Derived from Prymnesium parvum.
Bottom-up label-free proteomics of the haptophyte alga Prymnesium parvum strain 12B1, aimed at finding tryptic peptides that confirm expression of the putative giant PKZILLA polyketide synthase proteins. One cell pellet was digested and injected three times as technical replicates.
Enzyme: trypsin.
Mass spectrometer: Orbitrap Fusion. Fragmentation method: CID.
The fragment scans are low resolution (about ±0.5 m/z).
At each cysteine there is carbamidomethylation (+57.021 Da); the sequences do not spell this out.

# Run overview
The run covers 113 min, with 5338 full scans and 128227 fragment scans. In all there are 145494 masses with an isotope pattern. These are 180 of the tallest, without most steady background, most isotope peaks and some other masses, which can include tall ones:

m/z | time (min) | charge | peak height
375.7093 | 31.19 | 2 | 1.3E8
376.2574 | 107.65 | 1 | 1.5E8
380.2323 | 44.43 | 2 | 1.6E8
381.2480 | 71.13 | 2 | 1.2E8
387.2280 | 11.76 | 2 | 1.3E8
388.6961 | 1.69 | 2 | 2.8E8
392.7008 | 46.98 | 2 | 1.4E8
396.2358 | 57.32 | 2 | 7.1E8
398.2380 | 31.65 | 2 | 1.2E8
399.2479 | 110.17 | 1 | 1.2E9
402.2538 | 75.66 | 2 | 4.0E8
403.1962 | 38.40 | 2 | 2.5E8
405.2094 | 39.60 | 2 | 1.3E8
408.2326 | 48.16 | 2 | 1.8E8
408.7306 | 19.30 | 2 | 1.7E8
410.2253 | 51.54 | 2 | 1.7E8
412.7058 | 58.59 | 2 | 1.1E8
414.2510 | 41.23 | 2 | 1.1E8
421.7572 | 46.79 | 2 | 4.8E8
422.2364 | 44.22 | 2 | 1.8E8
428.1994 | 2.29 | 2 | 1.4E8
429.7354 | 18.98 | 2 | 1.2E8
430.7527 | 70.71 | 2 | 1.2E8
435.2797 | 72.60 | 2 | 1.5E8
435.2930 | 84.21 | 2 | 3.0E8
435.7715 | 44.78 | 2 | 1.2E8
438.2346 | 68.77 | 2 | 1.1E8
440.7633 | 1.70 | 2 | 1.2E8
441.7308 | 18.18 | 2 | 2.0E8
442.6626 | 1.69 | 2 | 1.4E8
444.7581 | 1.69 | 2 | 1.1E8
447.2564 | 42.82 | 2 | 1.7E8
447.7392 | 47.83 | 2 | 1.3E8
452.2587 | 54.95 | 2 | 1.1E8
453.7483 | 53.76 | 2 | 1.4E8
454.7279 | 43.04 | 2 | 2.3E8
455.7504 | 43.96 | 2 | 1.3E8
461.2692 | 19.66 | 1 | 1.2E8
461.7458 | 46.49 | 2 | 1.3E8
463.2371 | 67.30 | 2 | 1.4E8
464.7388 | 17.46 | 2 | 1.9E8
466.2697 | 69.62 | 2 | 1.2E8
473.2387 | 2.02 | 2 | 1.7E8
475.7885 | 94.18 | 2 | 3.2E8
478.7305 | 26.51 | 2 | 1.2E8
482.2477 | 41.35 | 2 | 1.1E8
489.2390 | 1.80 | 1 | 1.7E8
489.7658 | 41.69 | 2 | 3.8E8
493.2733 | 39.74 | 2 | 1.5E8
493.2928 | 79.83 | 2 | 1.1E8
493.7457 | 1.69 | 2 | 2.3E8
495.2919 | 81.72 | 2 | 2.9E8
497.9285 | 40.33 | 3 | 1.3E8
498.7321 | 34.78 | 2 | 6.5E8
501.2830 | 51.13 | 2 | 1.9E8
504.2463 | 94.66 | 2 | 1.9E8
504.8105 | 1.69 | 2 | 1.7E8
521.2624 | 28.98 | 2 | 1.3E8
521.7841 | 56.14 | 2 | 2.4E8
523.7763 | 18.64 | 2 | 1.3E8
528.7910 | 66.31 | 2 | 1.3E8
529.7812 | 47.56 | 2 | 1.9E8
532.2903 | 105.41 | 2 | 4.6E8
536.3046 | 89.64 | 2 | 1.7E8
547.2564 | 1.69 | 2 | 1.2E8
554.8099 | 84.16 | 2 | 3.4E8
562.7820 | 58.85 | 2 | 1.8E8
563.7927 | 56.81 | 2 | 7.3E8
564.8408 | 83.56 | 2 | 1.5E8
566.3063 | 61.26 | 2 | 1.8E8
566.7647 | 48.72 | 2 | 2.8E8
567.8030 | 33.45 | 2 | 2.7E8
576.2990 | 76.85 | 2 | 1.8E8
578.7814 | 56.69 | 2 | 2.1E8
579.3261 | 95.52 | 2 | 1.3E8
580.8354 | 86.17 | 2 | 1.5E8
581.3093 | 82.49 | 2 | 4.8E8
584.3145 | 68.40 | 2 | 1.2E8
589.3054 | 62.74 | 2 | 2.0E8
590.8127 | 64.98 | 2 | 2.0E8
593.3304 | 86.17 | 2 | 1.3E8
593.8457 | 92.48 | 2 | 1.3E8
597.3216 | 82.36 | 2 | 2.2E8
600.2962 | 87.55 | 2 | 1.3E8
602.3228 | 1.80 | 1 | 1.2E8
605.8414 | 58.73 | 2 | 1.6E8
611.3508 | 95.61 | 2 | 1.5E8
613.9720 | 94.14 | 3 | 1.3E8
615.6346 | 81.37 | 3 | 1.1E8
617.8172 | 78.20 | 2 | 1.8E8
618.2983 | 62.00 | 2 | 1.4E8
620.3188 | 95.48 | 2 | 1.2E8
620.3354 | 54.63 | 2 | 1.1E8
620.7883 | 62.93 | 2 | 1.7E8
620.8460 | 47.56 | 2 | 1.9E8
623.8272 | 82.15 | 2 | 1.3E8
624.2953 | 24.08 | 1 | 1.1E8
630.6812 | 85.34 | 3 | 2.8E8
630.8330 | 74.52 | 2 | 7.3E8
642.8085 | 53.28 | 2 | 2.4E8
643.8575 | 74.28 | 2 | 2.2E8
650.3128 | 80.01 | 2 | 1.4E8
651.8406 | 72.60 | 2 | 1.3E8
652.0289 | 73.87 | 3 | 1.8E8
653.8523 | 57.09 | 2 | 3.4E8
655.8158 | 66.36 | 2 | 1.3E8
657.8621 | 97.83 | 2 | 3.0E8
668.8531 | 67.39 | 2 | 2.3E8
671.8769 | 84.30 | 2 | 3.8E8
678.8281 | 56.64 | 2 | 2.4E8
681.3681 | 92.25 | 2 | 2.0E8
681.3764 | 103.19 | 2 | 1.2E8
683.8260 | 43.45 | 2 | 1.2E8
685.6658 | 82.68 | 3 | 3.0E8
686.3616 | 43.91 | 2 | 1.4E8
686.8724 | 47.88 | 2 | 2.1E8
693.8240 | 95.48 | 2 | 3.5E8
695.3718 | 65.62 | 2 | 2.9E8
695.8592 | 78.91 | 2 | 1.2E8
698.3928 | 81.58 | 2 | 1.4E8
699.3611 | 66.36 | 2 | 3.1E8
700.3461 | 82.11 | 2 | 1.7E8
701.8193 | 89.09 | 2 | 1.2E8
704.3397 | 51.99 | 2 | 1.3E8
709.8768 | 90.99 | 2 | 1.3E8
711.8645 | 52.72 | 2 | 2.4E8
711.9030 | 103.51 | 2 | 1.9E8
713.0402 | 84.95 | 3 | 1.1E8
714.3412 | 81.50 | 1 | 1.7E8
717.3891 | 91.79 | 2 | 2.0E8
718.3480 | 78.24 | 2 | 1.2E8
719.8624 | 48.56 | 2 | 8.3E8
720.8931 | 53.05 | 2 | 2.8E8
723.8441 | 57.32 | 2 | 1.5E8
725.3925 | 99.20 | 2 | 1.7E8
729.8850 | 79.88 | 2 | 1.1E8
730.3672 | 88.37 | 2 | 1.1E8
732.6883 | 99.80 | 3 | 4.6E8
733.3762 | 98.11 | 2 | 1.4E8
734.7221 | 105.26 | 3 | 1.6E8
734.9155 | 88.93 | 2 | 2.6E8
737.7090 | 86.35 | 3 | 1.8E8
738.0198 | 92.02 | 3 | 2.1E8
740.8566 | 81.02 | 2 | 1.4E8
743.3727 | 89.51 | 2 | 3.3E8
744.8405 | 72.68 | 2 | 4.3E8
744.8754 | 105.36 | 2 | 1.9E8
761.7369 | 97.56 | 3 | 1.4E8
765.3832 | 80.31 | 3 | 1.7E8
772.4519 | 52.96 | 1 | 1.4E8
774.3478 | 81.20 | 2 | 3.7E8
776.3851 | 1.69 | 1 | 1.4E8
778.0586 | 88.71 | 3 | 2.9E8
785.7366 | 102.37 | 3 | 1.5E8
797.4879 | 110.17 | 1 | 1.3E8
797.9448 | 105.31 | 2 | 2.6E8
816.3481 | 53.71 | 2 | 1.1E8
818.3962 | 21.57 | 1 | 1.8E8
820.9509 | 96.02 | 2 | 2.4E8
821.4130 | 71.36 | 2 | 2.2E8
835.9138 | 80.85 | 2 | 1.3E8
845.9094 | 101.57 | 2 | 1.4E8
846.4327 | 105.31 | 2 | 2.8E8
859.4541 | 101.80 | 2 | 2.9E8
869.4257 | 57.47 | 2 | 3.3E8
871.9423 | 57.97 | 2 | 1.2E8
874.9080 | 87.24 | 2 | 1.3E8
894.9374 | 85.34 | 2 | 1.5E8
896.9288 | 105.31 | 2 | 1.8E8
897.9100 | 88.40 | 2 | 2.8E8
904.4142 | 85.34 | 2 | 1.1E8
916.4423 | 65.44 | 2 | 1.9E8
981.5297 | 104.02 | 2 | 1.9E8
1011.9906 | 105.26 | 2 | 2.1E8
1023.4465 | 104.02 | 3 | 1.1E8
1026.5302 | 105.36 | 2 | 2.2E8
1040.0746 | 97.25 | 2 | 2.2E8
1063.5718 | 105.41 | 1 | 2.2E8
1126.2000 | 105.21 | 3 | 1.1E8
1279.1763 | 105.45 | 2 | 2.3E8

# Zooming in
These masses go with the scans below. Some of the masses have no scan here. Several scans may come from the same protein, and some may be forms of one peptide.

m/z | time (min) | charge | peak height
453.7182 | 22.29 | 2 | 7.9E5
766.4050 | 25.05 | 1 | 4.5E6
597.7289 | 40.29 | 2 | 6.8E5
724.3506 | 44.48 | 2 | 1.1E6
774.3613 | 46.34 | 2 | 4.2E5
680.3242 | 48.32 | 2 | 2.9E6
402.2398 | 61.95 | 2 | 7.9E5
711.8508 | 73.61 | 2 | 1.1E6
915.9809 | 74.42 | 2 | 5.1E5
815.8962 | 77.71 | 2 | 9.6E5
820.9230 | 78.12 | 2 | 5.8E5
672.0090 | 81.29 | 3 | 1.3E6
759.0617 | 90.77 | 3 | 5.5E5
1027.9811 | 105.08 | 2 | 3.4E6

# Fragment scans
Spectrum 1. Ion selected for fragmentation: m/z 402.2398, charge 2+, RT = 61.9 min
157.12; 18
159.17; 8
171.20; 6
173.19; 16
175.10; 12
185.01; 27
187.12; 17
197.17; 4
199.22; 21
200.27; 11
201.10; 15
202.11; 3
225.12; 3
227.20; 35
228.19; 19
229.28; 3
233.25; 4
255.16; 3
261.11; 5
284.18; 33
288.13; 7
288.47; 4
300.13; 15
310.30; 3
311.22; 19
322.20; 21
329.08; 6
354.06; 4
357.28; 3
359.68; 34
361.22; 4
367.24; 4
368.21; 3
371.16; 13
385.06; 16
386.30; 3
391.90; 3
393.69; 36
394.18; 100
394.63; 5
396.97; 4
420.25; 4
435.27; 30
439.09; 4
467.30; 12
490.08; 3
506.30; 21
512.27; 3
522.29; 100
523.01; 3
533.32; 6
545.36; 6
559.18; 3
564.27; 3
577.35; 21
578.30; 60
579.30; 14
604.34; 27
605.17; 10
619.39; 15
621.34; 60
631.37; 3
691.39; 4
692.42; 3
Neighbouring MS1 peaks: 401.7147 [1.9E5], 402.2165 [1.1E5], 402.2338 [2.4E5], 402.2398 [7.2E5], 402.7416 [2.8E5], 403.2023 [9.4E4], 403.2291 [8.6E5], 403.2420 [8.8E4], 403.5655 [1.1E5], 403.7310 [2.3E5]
Matched peaks: none
Proposed peptides: unidentified

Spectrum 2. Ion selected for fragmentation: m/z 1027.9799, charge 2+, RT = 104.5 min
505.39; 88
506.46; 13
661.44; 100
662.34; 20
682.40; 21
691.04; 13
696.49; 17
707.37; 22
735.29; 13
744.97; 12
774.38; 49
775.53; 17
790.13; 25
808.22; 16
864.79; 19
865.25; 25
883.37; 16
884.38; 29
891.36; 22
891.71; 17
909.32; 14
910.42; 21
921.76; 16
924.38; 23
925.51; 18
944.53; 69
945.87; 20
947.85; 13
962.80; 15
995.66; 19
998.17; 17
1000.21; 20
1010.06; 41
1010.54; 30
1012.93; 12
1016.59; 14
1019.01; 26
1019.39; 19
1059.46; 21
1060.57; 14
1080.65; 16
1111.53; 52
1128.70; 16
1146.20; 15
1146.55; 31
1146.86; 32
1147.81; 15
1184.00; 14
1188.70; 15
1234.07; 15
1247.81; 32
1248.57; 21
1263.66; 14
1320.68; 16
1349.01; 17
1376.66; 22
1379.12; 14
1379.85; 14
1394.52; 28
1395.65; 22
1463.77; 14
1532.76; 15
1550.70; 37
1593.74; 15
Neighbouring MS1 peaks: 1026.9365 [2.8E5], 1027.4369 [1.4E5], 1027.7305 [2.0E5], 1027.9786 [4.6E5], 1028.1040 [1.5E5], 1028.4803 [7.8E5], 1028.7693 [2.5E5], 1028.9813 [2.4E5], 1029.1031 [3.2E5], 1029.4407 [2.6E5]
Matched peaks:
ion	m/z
y5	505.39
y5 M+1	506.46
y7	661.44
y7 M+1	662.34
b6	707.37
y8	774.38
y8 M+1	775.53
b7	808.22
b8-H2O	891.36
b8	909.32
y10	944.53
precursor-H2O++	1019.01
y11	1059.46
y11 M+1	1060.57
b10	1111.53
y12-H2O	1128.70
y12	1146.86
y12 M+1	1147.81
y13	1247.81
b12-H2O	1263.66
b13-H2O	1376.66
b13	1394.52
b13 M+1	1395.65
y15	1463.77
b15-H2O	1532.76
b15	1550.70
Proposed peptides:
  FGEEEDTTSDGLLGVGMLGK	0.99

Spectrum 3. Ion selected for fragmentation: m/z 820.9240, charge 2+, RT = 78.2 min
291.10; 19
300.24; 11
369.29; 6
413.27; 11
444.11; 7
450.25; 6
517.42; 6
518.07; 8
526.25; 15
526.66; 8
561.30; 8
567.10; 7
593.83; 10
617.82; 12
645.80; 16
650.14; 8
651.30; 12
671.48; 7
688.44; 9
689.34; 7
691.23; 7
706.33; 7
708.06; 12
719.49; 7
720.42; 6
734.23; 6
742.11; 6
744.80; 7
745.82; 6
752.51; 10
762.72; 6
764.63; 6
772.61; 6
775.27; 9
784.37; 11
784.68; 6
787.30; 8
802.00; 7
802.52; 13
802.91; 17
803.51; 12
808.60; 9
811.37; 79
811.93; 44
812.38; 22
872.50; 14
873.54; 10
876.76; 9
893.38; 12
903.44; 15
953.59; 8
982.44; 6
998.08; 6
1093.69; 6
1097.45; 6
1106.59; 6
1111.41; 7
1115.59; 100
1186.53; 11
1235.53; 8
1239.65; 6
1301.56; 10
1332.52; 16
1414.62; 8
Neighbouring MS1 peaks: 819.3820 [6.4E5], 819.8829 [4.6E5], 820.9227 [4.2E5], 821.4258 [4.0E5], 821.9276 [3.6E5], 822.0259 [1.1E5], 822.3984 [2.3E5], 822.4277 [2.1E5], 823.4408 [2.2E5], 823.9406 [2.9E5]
Matched peaks:
ion	m/z
y4	450.25
b5	526.25
y5-H2O	561.30
y12++	593.83
y6	650.14
y13++	651.30
y14++	708.06
precursor-H2O++	811.93
y9	903.44
y11-H2O	1097.45
y11	1115.59
y12	1186.53
y13	1301.56
y14	1414.62
Proposed peptides:
  LLLDAPDGPVAESTSR	0.99

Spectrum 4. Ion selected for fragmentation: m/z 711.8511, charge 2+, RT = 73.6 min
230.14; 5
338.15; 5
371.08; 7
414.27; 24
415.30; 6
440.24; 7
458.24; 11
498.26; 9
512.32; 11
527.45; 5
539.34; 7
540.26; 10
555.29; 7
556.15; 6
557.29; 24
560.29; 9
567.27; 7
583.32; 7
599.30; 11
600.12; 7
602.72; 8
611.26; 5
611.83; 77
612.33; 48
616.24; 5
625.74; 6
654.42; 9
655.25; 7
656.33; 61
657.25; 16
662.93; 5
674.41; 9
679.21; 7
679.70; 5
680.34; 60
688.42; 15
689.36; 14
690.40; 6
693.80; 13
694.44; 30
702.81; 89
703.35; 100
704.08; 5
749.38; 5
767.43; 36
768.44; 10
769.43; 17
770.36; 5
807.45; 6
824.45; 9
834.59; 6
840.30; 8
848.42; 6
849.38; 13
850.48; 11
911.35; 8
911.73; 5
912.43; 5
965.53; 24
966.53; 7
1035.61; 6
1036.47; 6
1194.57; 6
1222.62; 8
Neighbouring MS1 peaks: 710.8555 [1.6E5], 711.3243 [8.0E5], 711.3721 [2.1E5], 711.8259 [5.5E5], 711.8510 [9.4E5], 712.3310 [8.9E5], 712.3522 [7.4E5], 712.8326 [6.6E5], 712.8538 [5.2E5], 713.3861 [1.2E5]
Matched peaks:
ion	m/z
y2	338.15
y3	498.26
b5	512.32
b6	583.32
y4	599.30
y11++	611.83
b7	654.42
y5	656.33
y5 M+1	657.25
precursor-H2O++	703.35
b8-H2O	749.38
b8	767.43
b8 M+1	768.44
y6	769.43
y6 M+1	770.36
b9	824.45
y11	1222.62
Proposed peptides:
  VTPDVAALGTCYR	0.99

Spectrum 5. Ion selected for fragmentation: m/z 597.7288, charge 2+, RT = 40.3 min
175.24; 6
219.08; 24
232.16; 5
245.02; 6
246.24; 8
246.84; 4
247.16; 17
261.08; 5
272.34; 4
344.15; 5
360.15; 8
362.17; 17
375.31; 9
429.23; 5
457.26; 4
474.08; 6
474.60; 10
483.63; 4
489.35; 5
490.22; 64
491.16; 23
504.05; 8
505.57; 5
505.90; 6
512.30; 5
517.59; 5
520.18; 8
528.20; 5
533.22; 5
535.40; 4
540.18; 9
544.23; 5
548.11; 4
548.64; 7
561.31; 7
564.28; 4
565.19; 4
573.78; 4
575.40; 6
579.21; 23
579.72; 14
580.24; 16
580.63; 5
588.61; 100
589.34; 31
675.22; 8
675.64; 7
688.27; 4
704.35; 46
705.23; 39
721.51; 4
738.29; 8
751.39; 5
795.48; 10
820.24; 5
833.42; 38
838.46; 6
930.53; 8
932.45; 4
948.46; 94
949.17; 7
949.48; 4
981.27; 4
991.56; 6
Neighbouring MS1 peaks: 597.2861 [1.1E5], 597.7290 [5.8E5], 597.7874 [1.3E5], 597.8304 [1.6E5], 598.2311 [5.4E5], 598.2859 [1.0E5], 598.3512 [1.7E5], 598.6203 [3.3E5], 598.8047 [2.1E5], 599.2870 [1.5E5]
Matched peaks:
ion	m/z
y1	175.24
a2	219.08
y2	246.24
b2	247.16
b3-H2O	344.15
b3	362.17
y3	375.31
y8++	474.60
y4	490.22
b4	491.16
y9++	540.18
precursor-H2O++	588.61
y5	589.34
y6	704.35
b7	820.24
y7	833.42
y8	948.46
Proposed peptides:
  DMDEDVDEAR	0.99

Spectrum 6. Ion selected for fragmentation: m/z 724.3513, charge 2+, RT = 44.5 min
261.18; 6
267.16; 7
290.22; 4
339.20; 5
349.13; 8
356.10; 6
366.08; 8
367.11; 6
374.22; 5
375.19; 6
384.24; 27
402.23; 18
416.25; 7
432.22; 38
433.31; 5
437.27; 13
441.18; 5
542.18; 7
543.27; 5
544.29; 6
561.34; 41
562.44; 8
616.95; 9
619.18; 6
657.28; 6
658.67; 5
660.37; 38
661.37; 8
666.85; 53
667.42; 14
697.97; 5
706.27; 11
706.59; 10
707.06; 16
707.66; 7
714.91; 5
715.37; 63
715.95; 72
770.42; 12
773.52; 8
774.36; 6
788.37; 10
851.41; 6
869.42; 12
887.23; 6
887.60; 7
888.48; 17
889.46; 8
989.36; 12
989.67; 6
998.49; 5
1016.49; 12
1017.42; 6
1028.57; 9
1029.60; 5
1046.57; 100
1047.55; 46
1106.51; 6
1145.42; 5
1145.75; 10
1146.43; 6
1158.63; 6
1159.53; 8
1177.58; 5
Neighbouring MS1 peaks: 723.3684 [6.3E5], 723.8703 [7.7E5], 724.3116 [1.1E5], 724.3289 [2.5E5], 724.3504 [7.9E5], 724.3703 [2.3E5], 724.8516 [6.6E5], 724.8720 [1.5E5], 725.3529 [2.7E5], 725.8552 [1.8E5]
Matched peaks:
ion	m/z
y2	261.18
a5	374.22
y3	375.19
b5-H2O	384.24
b5	402.23
y4	432.22
y4 M+1	433.31
b6-H2O	441.18
y5-NH3	544.29
y5	561.34
y5 M+1	562.44
y12++	616.95
b8-H2O	657.28
y6	660.37
y6 M+1	661.37
y13++	667.42
precursor-H2O++	715.37
b9-H2O	770.42
y7	773.52
b9	788.37
b10-H2O	869.42
b10	887.60
y8	888.48
y8 M+1	889.46
y9	989.36
b11-H2O	998.49
b11	1016.49
b11 M+1	1017.42
y10-H2O	1028.57
y10	1046.57
y10 M+1	1047.55
y11	1145.75
Proposed peptides:
  GGTSVGTDIVEGNNK	0.99

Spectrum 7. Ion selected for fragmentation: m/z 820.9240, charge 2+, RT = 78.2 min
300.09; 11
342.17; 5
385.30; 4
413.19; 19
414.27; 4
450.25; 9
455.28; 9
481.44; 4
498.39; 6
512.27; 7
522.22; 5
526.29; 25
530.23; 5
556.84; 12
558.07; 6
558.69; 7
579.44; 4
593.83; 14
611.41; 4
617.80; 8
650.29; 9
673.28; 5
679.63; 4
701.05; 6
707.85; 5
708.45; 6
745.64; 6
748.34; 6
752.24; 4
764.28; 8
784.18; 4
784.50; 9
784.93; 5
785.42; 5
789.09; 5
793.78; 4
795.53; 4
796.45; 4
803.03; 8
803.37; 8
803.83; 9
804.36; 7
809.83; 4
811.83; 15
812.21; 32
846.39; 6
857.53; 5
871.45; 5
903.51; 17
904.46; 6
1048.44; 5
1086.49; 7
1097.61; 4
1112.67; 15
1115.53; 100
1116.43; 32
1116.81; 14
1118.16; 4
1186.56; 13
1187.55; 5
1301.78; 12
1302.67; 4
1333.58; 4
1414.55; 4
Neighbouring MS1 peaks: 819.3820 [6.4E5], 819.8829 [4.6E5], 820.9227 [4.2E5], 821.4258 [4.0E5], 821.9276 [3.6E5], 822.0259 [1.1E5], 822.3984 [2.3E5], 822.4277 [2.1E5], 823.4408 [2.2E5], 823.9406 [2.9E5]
Same precursor as scan 3 and at about the same time. Shared peaks include that scan's y4, y6, y9, y11, y12, y12++, y13 and y14++.
Matched peaks:
ion	m/z
y4	450.25
b4	455.28
a5	498.39
b5	526.29
y12++	593.83
y6	650.29
y14++	707.85
b8	795.53
precursor-H2O++	812.21
y8	846.39
y9	903.51
y9 M+1	904.46
y11-H2O	1097.61
y11	1115.53
y11 M+1	1116.43
y12	1186.56
y12 M+1	1187.55
y13	1301.78
y13 M+1	1302.67
Proposed peptides:
  LLLDAPDGPVAESTSR	0.99

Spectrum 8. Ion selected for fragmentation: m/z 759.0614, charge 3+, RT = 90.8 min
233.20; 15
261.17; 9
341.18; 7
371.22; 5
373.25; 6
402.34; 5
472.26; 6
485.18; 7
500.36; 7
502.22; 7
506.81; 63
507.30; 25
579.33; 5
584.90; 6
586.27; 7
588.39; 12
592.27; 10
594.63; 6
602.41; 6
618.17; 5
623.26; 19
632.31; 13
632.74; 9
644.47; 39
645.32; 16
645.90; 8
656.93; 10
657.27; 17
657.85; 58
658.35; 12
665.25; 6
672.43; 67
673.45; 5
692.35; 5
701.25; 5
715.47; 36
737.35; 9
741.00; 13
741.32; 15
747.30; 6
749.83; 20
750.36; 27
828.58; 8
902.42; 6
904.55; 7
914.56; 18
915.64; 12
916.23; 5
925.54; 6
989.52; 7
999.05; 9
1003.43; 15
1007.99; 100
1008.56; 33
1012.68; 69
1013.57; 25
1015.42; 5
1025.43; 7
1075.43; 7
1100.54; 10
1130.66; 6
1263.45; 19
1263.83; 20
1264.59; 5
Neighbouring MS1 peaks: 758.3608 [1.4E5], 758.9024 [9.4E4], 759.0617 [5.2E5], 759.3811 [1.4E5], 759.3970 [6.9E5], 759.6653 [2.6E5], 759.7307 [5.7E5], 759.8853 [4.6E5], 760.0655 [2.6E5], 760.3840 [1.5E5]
Matched peaks:
ion	m/z
a2	233.20
b2	261.17
b9++	500.36
y10++	506.81
y11++	588.39
b11-H2O++	623.26
b11++	632.31
y6	644.47
y6 M+1	645.32
y7	715.47
y8	828.58
y9	915.64
y19-H2O++	999.05
y19++	1007.99
y10	1012.68
y10 M+1	1013.57
b10	1100.54
Proposed peptides:
  FLPDKPDGETYPSLAPLSISK	0.90

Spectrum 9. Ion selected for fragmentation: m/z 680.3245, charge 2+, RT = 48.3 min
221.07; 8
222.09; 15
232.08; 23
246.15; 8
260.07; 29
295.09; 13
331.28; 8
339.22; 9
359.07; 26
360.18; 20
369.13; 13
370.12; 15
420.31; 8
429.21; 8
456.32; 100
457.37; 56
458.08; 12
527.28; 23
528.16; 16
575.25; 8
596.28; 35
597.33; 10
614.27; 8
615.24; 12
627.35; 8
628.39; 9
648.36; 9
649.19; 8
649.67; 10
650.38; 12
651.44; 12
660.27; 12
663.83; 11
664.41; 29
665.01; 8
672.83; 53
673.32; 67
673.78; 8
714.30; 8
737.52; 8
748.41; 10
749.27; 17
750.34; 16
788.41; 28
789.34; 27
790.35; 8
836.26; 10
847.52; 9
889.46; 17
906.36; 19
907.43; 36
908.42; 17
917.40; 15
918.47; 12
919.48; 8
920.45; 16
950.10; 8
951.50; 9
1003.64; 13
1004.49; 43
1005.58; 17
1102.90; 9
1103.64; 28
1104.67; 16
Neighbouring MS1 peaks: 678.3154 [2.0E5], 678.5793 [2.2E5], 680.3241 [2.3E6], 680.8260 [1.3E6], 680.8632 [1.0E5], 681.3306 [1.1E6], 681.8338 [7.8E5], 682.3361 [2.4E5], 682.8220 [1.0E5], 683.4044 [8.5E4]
Matched peaks: none
Proposed peptides: unassigned

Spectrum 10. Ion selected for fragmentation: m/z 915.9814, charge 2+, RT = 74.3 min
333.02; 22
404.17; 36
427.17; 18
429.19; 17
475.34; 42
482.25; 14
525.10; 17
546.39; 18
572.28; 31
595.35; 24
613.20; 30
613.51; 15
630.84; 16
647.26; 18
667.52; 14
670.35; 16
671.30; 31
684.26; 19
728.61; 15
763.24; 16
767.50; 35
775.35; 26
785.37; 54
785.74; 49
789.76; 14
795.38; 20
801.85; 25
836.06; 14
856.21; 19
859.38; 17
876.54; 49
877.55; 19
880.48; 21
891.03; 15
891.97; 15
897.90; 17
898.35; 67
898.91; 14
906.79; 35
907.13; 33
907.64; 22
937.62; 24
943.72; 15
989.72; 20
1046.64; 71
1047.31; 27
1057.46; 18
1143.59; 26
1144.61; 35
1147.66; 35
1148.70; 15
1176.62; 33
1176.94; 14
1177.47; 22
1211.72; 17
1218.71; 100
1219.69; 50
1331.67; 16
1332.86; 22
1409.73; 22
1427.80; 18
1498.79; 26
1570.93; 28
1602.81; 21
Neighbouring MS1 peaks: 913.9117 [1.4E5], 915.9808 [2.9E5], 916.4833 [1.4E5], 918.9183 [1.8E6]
Matched peaks:
ion	m/z
y4	404.17
y5	475.34
b5-H2O	482.25
y6	546.39
b6-H2O	595.35
b6	613.51
y7	647.26
b7-NH3	667.52
b8-H2O	767.50
y8	775.35
b8	785.37
y9	876.54
y9 M+1	877.55
y18++	880.48
precursor-H2O++	906.79
b10-H2O	937.62
y10	989.72
y11	1046.64
y12	1147.66
y12 M+1	1148.70
y13	1218.71
y13 M+1	1219.69
y14	1331.67
b15-H2O	1409.73
b15	1427.80
b16	1498.79
Proposed peptides:
  AAQQTIATGLTQTAAAASR	0.99

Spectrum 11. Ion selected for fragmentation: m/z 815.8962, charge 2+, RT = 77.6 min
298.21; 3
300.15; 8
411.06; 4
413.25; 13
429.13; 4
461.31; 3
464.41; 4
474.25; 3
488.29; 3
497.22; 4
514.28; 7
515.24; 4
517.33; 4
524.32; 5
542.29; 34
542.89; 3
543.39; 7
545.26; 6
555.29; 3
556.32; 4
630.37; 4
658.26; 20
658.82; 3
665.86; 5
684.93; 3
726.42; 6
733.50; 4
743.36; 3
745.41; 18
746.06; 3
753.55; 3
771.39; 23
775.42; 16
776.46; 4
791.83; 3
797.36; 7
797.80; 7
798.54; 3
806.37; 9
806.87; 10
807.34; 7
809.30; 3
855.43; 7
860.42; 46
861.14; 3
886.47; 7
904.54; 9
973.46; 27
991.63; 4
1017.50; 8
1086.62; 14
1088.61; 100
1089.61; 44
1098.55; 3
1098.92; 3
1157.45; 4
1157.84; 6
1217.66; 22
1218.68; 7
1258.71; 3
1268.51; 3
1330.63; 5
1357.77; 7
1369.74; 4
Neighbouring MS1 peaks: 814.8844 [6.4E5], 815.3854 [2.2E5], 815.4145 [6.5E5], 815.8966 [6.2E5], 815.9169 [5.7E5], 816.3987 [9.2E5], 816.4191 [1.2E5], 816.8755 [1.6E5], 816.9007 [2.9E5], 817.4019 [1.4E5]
Matched peaks:
ion	m/z
y3-NH3	300.15
b4	474.25
a5	517.33
b5	545.26
b6	658.26
y7	745.41
b7-H2O	753.55
b7	771.39
precursor-H2O++	806.87
y8	860.42
b8	886.47
y9	973.46
y10	1086.62
b10	1098.55
y13	1357.77
Proposed peptides:
  LCEAALIDPDSEAVK	0.99

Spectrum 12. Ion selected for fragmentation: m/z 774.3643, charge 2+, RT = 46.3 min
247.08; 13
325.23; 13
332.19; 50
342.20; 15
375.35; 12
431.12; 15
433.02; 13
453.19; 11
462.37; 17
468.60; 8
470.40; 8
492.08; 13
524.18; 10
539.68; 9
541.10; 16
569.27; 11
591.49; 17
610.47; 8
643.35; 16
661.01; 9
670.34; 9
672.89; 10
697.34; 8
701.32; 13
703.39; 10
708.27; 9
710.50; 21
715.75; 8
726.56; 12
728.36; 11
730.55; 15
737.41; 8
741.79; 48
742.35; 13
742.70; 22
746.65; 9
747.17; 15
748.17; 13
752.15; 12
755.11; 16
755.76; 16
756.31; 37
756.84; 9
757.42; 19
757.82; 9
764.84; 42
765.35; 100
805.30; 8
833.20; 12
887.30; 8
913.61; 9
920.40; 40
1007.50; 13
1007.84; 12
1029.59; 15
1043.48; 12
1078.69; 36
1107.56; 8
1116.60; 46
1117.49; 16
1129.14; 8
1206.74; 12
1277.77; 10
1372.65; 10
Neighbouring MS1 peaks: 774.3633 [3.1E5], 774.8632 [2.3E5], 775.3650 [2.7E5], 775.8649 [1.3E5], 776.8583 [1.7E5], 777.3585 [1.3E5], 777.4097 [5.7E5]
Matched peaks:
ion	m/z
b4-NH3	325.23
b4	342.20
y3	375.35
b5-NH3	453.19
y4	462.37
b5	470.40
b6-NH3	524.18
b6	541.10
y5	591.49
b7-H2O	610.47
b8-H2O	697.34
y14++	710.50
precursor-H2O++	765.35
y7	833.20
y8	920.40
y9	1007.50
y10	1078.69
y11	1206.74
y12	1277.77
Proposed peptides:
  QAAAQASSELESAER	0.99

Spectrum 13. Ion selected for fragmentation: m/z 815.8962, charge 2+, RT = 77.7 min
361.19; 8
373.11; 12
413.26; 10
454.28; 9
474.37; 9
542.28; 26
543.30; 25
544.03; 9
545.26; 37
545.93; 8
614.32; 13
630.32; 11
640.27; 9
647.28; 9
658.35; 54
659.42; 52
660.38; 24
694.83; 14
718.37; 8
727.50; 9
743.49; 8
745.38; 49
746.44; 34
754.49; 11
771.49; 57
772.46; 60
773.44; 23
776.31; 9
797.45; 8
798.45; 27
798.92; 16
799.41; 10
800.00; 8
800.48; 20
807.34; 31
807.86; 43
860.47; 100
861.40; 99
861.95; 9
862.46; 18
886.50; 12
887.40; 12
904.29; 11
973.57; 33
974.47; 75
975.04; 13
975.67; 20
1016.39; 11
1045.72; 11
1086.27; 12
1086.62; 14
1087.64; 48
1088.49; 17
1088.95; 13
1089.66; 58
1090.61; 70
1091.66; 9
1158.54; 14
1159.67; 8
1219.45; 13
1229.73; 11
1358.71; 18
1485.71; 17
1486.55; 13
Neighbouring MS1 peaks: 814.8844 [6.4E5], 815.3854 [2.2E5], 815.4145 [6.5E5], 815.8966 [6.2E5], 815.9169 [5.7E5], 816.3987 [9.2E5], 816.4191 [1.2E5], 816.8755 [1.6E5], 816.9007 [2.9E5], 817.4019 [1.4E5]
The same precursor as scan 11 and at about the same time. The peaks in common include that scan's b5, b6, b7, b8, y7, y8, y9 and y10.
Matched peaks:
ion	m/z
b4	474.37
y10++	544.03
b5	545.26
y6-H2O or a6	630.32
b6-H2O	640.27
b6	658.35
a7	743.49
y7	745.38
b7	771.49
precursor-H2O++	807.34
precursor-NH3++	807.86
y8	860.47
b8	886.50
y9	973.57
y10	1086.62
Proposed peptides:
  LCEAALIDPDSEAVK	0.90

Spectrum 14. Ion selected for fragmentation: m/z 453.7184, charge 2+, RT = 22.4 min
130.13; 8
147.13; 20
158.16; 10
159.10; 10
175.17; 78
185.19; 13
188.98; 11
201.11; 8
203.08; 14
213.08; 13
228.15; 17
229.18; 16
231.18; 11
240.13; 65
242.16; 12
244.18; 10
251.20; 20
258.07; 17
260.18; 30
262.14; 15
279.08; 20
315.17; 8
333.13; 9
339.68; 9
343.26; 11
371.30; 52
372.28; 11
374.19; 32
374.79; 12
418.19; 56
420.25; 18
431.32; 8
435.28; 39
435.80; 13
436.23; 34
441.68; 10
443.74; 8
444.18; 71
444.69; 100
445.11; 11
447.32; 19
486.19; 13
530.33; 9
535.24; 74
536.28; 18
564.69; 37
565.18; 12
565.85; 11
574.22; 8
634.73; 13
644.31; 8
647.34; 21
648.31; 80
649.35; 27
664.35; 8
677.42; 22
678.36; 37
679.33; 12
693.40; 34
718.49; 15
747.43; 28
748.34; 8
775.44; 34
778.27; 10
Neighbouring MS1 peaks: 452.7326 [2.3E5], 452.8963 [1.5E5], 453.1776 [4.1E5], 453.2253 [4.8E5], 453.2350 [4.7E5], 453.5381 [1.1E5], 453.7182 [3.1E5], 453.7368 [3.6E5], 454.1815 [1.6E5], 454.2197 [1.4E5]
Matched peaks:
ion	m/z
y1-NH3	130.13
y1	147.13
b2	188.98
b3-H2O or y2-H2O	242.16
y2	260.18
b5	418.19
precursor-H2O++	444.69
y6	647.34
y7	718.49
y8	775.44
Proposed peptides:
  MGASANDIK	0.90

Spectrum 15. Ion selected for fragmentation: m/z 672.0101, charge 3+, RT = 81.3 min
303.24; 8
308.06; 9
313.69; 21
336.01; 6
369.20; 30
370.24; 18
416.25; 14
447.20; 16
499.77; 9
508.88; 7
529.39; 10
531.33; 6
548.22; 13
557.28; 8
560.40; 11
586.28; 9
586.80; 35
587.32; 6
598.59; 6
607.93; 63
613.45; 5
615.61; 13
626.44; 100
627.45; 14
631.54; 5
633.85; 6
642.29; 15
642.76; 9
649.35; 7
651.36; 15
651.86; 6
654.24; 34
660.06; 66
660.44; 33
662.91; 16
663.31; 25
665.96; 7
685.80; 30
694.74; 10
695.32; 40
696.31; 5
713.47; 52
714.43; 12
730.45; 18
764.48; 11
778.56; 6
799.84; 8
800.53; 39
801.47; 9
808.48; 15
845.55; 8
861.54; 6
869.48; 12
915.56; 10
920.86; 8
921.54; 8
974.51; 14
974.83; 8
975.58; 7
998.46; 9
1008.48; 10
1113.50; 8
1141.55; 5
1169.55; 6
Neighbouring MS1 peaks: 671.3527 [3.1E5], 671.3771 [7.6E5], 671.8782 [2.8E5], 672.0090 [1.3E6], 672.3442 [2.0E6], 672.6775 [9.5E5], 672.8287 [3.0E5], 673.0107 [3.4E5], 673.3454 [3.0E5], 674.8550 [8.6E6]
Matched peaks:
ion	m/z
y2	303.24
y5++	313.69
y3	416.25
b9++ or y9-H2O++	499.77
y9++	508.88
y4	529.39
b10++	557.28
b11++	607.93
y5	626.44
y5 M+1	627.45
b12-H2O++	642.29
b12++	651.36
b13-H2O++	685.80
b13++	695.32
y6	713.47
y6 M+1	714.43
b15++	799.84
y7	800.53
y7 M+1	801.47
b8	869.48
b9	998.46
b10	1113.50
Proposed peptides:
  SVFHPSTLEDTSSPLLQR	0.99

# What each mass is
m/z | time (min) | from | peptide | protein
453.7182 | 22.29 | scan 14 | MGASANDIK | RRM domain-containing protein (A0AB34JIT6)
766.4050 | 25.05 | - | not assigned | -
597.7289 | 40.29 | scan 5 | DMDEDVDEAR | RRM domain-containing protein (A0AB34JIT6)
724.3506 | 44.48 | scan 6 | GGTSVGTDIVEGNNK | Peptidase S53 domain-containing protein (A0AB34JK48)
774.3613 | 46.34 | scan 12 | QAAAQASSELESAER | Uncharacterized protein (A0AB34JCJ8)
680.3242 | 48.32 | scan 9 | not assigned | -
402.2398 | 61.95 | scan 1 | not assigned | -
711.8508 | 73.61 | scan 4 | VTPDVAALGTCYR | Peptidase S53 domain-containing protein (A0AB34JK48)
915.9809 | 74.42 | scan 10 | AAQQTIATGLTQTAAAASR | RRM domain-containing protein (A0AB34JIT6)
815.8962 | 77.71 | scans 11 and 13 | LCEAALIDPDSEAVK | EF-hand domain-containing protein (A0AB34K167)
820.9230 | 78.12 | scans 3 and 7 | LLLDAPDGPVAESTSR | Uncharacterized protein (A0AB34JCJ8)
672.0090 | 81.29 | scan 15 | SVFHPSTLEDTSSPLLQR | Uncharacterized protein (A0AB34JPW3)
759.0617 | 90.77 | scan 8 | FLPDKPDGETYPSLAPLSISK | EF-hand domain-containing protein (A0AB34K167)
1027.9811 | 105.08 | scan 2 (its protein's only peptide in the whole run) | FGEEEDTTSDGLLGVGMLGK | Nop domain-containing protein (A0AB34JTI6) (rests on one peptide)

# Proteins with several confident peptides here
- Scans 3, 7 and 12: 2 peptides of Uncharacterized protein (AB1Y20_003139, A0AB34JCJ8). These scans cover residues 306-321 and 388-402 of its 522 residues.
- Scans 4 and 6: 2 peptides of Peptidase S53 domain-containing protein (AB1Y20_021266, A0AB34JK48). These scans cover residues 415-427 and 477-491 of its 525 residues.
- Scans 5, 10 and 14: 3 peptides of RRM domain-containing protein (AB1Y20_021630, A0AB34JIT6). These scans cover residues 54-63, 155-163 and 333-351 of its 447 residues.
- Scans 8, 11 and 13: 2 peptides of EF-hand domain-containing protein (AB1Y20_015666, A0AB34K167). These scans cover residues 86-106 and 189-203 of its 270 residues.